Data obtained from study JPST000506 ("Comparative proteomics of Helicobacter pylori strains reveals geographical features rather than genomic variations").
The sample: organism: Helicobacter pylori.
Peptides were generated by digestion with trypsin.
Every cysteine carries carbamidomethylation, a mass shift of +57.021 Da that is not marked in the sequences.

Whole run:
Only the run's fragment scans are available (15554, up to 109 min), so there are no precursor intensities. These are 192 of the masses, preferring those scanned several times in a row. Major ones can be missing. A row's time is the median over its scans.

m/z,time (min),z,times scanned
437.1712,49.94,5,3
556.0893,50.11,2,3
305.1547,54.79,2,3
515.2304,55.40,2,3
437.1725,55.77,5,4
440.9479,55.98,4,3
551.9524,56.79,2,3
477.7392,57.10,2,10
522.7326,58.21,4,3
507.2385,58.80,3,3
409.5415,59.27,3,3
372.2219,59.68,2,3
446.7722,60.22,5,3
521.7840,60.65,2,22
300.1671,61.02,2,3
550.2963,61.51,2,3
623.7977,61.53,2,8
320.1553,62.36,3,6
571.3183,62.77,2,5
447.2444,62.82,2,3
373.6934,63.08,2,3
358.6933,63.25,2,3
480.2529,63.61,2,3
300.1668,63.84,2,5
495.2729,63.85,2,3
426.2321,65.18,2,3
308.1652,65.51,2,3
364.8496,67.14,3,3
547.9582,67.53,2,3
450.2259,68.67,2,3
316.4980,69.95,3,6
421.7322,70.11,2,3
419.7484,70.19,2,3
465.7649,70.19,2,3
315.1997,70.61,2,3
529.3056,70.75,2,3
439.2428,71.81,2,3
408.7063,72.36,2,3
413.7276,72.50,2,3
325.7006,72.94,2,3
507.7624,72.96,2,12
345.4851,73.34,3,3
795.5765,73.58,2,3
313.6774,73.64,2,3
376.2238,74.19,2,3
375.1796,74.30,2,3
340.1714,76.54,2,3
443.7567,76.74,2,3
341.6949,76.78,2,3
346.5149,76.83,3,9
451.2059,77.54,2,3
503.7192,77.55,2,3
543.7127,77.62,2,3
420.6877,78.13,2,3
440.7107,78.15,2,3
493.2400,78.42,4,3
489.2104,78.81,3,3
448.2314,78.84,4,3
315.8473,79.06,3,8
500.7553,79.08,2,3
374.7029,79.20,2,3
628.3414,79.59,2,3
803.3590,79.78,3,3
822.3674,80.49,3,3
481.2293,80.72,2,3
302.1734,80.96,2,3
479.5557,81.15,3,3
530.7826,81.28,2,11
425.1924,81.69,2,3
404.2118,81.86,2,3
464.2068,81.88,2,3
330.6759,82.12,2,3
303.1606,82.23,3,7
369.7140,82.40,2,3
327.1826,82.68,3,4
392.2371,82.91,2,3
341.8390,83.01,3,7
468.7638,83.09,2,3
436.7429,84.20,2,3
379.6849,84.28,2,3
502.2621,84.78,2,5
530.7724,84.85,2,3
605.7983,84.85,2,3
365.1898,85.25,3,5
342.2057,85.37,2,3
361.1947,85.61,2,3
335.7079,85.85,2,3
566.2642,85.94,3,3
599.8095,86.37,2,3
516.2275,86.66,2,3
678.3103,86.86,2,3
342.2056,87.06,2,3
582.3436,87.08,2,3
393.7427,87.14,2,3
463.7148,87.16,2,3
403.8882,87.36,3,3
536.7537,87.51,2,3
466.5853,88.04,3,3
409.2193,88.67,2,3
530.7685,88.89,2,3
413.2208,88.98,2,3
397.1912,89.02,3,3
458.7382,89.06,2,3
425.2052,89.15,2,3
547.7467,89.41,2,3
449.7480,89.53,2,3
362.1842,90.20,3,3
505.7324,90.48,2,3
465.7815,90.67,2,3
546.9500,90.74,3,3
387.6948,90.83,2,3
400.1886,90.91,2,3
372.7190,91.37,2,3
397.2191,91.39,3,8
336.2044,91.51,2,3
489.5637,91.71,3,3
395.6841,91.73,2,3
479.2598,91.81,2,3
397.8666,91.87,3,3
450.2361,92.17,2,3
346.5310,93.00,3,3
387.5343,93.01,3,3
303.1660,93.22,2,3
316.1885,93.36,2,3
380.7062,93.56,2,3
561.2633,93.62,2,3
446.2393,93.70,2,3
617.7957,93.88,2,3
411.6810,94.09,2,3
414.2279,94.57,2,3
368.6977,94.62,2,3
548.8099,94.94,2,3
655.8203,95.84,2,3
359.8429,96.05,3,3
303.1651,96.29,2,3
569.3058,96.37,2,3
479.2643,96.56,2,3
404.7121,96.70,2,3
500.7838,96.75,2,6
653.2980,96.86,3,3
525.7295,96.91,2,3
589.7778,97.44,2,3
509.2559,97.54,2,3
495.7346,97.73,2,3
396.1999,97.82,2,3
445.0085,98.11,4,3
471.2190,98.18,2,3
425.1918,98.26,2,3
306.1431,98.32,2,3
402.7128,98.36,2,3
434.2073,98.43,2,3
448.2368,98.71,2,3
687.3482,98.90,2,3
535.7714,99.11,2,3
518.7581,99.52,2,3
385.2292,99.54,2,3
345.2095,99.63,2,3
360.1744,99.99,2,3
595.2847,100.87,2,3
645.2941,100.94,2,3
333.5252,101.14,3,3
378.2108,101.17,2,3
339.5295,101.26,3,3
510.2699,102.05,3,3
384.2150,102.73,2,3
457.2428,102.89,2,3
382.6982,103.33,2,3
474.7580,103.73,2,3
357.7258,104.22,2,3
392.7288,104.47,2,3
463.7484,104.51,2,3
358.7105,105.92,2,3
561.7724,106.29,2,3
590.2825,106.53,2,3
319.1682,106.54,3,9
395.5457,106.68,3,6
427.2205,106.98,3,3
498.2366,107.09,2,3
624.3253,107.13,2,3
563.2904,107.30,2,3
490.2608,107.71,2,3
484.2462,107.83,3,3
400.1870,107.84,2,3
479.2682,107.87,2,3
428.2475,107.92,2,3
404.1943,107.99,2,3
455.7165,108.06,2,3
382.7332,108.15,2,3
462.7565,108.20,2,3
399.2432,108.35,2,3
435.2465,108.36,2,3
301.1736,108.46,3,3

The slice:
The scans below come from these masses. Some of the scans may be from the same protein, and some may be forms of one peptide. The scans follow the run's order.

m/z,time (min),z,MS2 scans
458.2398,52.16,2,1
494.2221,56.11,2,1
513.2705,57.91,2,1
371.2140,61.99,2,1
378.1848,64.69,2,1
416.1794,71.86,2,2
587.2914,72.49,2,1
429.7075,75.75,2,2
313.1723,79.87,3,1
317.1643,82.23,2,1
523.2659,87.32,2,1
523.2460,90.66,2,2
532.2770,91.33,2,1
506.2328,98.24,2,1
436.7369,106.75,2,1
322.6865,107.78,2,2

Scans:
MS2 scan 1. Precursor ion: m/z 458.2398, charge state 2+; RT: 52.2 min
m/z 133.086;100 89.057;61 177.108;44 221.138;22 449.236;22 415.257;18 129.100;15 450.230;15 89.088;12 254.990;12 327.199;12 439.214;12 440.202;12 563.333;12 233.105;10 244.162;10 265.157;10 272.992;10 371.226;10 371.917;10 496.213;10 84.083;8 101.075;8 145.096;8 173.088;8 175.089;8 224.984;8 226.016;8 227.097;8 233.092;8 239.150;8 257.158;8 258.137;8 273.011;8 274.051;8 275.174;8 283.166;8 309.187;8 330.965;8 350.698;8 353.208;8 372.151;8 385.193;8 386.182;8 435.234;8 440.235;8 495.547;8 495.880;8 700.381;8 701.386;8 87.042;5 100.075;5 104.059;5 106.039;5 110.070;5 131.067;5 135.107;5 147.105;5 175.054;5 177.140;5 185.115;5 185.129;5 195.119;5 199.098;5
Possible sequences:
- QSHYRPK: fairly high
Matched peaks:
244.16	y2
563.33	y4
700.38	y5
350.70	y5^2
385.19	b6^2
129.10	y1-H2O
449.24	precursor-H2O^2
84.08	immonium K-NH3
110.07	immonium H

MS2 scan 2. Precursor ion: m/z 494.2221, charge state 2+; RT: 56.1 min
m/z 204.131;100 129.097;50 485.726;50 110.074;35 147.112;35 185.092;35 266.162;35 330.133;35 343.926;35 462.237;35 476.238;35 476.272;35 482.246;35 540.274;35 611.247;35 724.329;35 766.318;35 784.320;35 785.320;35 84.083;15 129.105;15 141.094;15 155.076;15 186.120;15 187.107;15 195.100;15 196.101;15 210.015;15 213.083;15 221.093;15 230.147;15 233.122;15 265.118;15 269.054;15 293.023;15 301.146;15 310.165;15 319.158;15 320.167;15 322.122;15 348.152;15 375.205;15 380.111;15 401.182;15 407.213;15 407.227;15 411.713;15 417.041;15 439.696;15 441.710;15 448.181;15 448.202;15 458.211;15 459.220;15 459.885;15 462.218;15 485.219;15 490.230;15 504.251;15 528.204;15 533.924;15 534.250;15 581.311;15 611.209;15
Possible sequences:
- M(+15.99)TKYEDGK: high
Matched peaks:
147.11	y1
204.13	y2
319.16	y3
448.20	y4
611.25	y5
784.32	b6
129.11	y1-H2O
186.12	y2-H2O
187.11	y2-NH3
301.15	y3-H2O
411.71	y7-H2O^2
185.09	b2-CH4SO
766.32	b6-H2O
221.09	a2
462.22	precursor-CH4SO^2
485.22	precursor-H2O^2
485.73	precursor-NH3^2
84.08	immonium K-NH3
785.32	b6+i

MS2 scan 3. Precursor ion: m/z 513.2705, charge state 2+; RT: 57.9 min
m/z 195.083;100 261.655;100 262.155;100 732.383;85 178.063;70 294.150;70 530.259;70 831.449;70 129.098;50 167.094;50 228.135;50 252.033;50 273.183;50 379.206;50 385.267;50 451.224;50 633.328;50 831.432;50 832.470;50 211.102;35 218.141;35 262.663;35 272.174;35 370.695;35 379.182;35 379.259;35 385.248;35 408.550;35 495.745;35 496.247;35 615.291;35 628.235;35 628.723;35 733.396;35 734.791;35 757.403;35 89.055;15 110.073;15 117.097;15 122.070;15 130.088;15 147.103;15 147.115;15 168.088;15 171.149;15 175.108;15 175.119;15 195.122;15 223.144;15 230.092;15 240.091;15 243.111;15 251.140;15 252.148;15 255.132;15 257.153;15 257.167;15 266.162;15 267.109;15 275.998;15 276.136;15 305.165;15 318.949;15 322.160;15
Possible sequences:
- GHVVEQASAK: fairly high
Matched peaks:
147.12	y1
218.14	y2
633.33	y6
732.38	y7
831.45	y8
195.08	b2
294.15	b3
129.10	y1-H2O
130.09	y1-NH3
615.29	y6-H2O
276.14	b3-H2O
167.09	a2
266.16	a3
110.07	immonium H
733.40	y7+i

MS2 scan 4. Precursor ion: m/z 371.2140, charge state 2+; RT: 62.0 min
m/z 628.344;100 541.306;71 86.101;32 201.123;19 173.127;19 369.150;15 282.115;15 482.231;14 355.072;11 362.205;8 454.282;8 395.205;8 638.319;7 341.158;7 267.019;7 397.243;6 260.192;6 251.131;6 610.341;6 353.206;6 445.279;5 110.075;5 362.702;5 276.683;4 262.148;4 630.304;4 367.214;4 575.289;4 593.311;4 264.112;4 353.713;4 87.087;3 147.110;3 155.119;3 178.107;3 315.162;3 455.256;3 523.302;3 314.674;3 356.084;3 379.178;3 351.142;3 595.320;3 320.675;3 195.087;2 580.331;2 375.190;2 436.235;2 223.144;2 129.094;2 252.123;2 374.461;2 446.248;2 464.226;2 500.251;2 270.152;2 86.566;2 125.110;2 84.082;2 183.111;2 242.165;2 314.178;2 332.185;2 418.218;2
Possible sequences:
- LSSGHLK: high
Matched peaks:
147.11	y1
260.19	y2
397.24	y3
454.28	y4
541.31	y5
628.34	y6
314.67	y6^2
201.12	b2
482.23	b5
595.32	b6
523.30	y5-H2O
262.15	y5-H2O^2
610.34	y6-H2O
183.11	b2-H2O
270.15	b3-H2O
464.23	b5-H2O
173.13	a2
362.21	precursor-H2O^2
362.70	precursor-NH3^2
195.09	internal GH
264.11	internal SGH-H2O
282.12	internal SGH
369.15	internal SSGH
395.21	internal SGHL
84.08	immonium K-NH3

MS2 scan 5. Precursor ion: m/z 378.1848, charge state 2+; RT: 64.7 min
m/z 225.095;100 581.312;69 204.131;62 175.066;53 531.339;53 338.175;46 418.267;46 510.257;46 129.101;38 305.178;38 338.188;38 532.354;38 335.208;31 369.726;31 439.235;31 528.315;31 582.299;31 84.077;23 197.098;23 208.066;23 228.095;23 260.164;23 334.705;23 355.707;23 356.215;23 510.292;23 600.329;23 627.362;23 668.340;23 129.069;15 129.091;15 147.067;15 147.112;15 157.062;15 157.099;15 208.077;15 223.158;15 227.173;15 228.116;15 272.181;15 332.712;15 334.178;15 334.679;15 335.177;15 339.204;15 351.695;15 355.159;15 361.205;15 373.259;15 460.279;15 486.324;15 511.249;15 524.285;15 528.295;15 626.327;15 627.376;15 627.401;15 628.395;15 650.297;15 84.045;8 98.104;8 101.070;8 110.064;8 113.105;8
Possible sequences:
- SSATAYR: high
Matched peaks:
338.19	y2
510.26	y4
581.31	y5
668.34	y6
334.68	y6^2
175.07	b2
157.06	b2-H2O
228.10	b3-H2O

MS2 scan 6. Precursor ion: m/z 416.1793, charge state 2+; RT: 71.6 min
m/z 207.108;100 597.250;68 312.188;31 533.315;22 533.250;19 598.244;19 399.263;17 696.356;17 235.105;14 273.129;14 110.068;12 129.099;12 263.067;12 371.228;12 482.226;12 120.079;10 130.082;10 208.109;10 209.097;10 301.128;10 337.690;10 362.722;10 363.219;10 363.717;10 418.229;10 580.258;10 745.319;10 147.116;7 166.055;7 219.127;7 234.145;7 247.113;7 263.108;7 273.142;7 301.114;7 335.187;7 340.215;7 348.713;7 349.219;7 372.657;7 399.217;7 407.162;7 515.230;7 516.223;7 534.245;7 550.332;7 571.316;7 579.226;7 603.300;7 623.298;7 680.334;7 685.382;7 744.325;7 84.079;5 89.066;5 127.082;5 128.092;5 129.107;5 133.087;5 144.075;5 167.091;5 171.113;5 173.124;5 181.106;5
Possible sequences:
- SFDM(+15.99)TSK: high
Matched peaks:
147.12	y1
234.15	y2
335.19	y3
482.23	y4
597.25	y5
744.33	y6
372.66	y6^2
235.11	b2
129.10	y1-H2O
130.08	y1-NH3
418.23	y4-CH4SO
533.25	y5-CH4SO
579.23	y5-H2O
207.11	a2
407.16	precursor-H2O^2
84.08	immonium K-NH3
120.08	immonium F
208.11	a2+i
534.25	y5-CH4SO+i
598.24	y5+i

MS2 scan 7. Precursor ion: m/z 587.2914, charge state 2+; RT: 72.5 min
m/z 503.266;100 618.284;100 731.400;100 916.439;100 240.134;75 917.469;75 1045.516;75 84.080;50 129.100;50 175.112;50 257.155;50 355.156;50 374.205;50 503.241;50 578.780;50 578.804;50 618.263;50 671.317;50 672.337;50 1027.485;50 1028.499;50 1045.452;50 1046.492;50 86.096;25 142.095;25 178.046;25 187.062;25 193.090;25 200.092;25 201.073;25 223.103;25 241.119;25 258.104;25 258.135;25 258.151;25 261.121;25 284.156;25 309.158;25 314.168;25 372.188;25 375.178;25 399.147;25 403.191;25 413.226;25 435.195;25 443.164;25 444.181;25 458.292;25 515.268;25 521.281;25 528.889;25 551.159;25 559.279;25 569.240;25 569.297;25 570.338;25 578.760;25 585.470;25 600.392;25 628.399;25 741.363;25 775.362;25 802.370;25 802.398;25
Possible sequences:
- KENAIDEQAR: high
Matched peaks:
175.11	y1
374.21	y3
503.27	y4
618.28	y5
802.40	y7
916.44	y8
1045.52	y9
258.15	b2
372.19	b3
671.32	b6
1027.49	y9-H2O
1028.50	y9-NH3
240.13	b2-H2O
241.12	b2-NH3
355.16	b3-NH3
578.78	precursor-NH3^2
84.08	immonium K-NH3
86.10	immonium L/I

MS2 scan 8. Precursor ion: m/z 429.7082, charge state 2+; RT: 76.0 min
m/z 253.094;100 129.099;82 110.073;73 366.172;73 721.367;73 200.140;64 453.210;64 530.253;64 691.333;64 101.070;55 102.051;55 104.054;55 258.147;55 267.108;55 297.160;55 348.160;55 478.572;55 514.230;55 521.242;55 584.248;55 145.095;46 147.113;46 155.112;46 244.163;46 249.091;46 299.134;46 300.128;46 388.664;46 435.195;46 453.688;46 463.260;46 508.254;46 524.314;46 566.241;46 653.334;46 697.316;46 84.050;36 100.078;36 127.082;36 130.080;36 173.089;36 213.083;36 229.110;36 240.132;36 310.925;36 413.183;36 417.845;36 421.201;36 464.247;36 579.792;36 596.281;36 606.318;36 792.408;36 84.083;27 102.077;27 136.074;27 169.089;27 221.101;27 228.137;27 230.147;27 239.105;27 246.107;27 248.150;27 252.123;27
Possible sequences:
- HDLSMQK: high
Matched peaks:
147.11	y1
606.32	y5
721.37	y6
253.09	b2
366.17	b3
453.21	b4
584.25	b5
129.10	y1-H2O
258.15	y2-NH3
348.16	b3-H2O
435.20	b4-H2O
566.24	b5-H2O
421.20	precursor-NH3^2
84.08	immonium K-NH3
101.07	immonium Q
104.05	immonium M
110.07	immonium H

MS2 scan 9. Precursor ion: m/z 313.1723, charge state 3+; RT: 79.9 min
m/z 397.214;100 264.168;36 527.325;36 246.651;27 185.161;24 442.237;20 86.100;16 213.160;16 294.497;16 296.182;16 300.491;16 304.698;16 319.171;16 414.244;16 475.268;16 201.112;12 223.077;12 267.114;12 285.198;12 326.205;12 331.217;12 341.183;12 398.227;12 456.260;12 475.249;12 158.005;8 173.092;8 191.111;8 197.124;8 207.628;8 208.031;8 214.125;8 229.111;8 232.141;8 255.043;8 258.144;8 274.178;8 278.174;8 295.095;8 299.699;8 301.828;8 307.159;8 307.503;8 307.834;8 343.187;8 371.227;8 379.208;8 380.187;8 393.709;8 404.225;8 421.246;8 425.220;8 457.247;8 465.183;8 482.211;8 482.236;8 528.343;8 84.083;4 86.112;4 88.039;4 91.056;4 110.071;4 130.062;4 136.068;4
Possible sequences: no confident match

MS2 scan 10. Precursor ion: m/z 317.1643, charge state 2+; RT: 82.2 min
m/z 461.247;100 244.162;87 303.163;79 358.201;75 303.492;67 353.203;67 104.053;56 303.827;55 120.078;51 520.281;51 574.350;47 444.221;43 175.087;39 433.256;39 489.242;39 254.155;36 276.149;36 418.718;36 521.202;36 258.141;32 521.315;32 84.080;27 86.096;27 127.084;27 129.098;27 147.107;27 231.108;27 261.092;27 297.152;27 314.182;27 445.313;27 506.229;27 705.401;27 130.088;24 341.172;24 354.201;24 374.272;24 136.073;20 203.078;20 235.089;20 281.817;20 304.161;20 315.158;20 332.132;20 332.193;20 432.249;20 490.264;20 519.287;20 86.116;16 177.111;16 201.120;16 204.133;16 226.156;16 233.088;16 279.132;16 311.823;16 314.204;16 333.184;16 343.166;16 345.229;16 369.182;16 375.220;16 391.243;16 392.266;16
Possible sequences: unidentified

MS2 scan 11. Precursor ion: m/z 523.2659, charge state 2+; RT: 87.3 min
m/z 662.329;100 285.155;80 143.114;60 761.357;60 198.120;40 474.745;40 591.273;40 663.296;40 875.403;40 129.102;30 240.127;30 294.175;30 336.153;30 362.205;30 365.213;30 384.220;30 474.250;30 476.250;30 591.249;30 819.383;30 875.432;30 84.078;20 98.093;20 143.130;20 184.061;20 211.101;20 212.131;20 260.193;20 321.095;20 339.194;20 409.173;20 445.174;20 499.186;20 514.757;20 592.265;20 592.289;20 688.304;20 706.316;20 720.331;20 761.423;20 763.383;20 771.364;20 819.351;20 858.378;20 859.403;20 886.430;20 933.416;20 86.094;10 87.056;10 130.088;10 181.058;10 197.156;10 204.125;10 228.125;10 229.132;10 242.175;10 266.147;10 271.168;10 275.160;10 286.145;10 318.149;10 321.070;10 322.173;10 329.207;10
Possible sequences: unknown

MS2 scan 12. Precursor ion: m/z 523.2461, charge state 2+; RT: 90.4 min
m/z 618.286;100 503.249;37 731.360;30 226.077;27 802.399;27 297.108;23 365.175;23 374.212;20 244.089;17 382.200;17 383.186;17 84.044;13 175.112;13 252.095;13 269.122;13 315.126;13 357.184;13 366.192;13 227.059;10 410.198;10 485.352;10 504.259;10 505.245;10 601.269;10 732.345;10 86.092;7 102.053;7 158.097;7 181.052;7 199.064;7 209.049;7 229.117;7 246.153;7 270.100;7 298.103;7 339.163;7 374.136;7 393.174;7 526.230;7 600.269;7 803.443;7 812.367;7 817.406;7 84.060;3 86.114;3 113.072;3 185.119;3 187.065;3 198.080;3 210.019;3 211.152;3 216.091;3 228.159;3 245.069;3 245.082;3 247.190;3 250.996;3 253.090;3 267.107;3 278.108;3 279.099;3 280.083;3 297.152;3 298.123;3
Relative to scan 7, the neutral mass is about 128.09 Da lighter. Shared peaks include scan 7's y1, y3, y5 and y7.
Possible sequences:
- ENAIDEQAR: high
Matched peaks:
175.11	y1
246.15	y2
374.21	y3
503.25	y4
618.29	y5
731.36	y6
366.19	y6^2
802.40	y7
244.09	b2
315.13	b3
357.18	y3-NH3
600.27	y5-H2O
226.08	b2-H2O
227.06	b2-NH3
297.11	b3-H2O
298.10	b3-NH3
410.20	b4-H2O
102.05	a1
216.09	a2
229.12	internal ID
245.07	internal DE
84.04	immonium E-H2O
504.26	y4+i

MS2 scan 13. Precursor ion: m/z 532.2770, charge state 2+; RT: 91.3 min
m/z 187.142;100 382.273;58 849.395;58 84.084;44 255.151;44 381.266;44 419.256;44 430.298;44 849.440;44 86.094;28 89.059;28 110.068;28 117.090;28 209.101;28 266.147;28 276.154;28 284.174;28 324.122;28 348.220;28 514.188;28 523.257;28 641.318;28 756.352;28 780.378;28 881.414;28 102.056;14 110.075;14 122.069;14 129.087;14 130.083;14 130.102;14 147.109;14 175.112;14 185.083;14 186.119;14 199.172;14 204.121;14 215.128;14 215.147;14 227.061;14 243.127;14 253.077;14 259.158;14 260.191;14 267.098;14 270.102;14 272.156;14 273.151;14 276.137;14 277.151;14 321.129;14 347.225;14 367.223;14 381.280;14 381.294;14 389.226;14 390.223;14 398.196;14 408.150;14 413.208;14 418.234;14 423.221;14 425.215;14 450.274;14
Possible sequences:
- TIAHDIEHK: high
Matched peaks:
147.11	y1
284.17	y2
413.21	y3
641.32	y5
849.44	y7
425.22	y7^2
215.15	b2
423.22	b4
780.38	b7
130.08	y1-NH3
187.14	a2
523.26	precursor-H2O^2
324.12	internal AHD
86.09	immonium L/I
102.06	immonium E
110.07	immonium H

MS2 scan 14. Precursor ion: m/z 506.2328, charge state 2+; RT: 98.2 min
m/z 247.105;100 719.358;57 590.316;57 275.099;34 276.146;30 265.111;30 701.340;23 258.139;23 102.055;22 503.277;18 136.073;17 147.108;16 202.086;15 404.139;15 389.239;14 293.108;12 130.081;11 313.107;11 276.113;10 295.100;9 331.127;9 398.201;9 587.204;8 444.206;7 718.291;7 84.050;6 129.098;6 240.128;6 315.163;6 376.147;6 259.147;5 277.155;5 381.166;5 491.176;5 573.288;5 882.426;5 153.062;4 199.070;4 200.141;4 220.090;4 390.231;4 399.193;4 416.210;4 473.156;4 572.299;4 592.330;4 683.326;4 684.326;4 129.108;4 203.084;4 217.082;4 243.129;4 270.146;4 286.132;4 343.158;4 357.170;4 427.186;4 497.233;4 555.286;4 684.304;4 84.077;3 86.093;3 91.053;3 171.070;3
Possible sequences:
- EYESNIEK: high
Matched peaks:
147.11	y1
276.15	y2
389.24	y3
503.28	y4
590.32	y5
719.36	y6
882.43	y7
293.11	b2
129.10	y1-H2O
130.08	y1-NH3
258.14	y2-H2O
243.13	y4-H2O^2
572.30	y5-H2O
573.29	y5-NH3
701.34	y6-H2O
275.10	b2-H2O
404.14	b3-H2O
491.18	b4-H2O
718.29	b6-H2O
102.06	a1
265.11	a2
497.23	precursor-H2O^2
199.07	internal ES-H2O
217.08	internal ES
313.11	internal ESN-H2O
315.16	internal SNI
331.13	internal ESN
357.17	internal NIE
444.21	internal ESNI
84.08	immonium K-NH3
86.09	immonium L/I
136.07	immonium Y
259.15	y2-H2O+i

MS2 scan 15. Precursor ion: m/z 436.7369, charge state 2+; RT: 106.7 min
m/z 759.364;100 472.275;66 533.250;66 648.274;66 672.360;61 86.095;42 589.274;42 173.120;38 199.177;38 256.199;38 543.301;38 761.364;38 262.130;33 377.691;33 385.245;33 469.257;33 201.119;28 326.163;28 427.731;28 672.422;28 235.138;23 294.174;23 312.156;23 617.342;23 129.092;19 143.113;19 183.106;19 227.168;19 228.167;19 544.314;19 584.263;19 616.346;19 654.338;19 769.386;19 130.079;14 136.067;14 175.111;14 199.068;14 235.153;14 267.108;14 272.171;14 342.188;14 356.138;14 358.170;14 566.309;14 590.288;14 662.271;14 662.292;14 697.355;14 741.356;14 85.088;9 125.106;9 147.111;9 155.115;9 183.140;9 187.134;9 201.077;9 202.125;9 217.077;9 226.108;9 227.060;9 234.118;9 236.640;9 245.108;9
Possible sequences:
- LSEAPIDK: high
Matched peaks:
147.11	y1
262.13	y2
472.28	y4
236.64	y4^2
543.30	y5
272.17	y5^2
672.36	y6
759.36	y7
201.12	b2
245.11	y2-NH3
654.34	y6-H2O
741.36	y7-H2O
183.11	b2-H2O
312.16	b3-H2O
173.12	a2
427.73	precursor-H2O^2
326.16	internal PID
86.10	immonium L/I
202.13	b2+i

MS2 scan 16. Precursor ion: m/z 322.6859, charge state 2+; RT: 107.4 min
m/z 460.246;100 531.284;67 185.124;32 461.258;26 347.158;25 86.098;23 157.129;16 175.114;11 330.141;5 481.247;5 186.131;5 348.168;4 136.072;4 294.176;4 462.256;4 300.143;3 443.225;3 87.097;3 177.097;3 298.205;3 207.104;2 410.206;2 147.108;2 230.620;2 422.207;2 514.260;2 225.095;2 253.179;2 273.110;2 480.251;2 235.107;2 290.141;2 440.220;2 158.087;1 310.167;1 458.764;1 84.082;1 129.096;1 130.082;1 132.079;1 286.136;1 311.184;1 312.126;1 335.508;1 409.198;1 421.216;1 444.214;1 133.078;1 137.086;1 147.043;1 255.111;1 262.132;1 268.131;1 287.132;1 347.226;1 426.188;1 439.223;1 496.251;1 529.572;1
Possible sequences:
- LALGVGD: medium
Matched peaks:
290.14	y3
347.16	y4
460.25	y5
531.28	y6
185.12	b2
298.21	b3
157.13	a2
86.10	immonium L/I
461.26	y5+i
462.26	y5+2i

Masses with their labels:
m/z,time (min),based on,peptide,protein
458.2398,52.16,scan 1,QSHYRPK,Peptidylprolyl isomerase (A0A7K1P075)
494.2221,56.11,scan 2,M(+15.99)TKYEDGK,Polyisoprenoid-binding protein (A0A0J8GYW4)
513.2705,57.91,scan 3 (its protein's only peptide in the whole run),GHVVEQASAK,Peptide ABC transporter ATP-binding protein (A0A1Q9JBD3) (rests on one peptide)
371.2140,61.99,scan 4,LSSGHLK,Outer membrane protein (A0AAC8N2Y4)
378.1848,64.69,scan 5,SSATAYR,a variant or close relative of Outer membrane beta-barrel protein (A0ABD7CEH1)
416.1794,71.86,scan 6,SFDM(+15.99)TSK,a variant or close relative of hopE
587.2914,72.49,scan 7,KENAIDEQAR,Competence protein (A0A024C9F8)
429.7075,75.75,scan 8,HDLSMQK,Peptidylprolyl isomerase (A0A7K1P075)
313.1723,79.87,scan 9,unknown,-
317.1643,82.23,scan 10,unknown,-
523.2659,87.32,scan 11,unknown,-
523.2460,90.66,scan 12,ENAIDEQAR,Competence protein (A0A024C9F8)
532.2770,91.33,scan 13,TIAHDIEHK,rpsE
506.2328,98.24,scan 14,EYESNIEK,hemA
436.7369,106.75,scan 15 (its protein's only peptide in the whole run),LSEAPIDK,Bifunctional anthranilate synthase component I family protein/aminotransferase class IV (A0AAW9KJ39) (rests on one peptide)
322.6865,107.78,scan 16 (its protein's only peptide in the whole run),LALGVGD (uncertain),"Uncharacterized protein (A0AAW8XHM4), if the peptide is right (rests on one peptide)"

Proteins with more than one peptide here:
- Scans 1 and 8: 2 peptides of Peptidylprolyl isomerase (F7218_04270, A0A7K1P075). These scans cover residues 144-150 and 276-282 of its 487 residues.
- Scans 7 and 12: 2 peptides of Competence protein (AA973_05590, A0A024C9F8). These scans cover residues 48-57 of its 183 residues.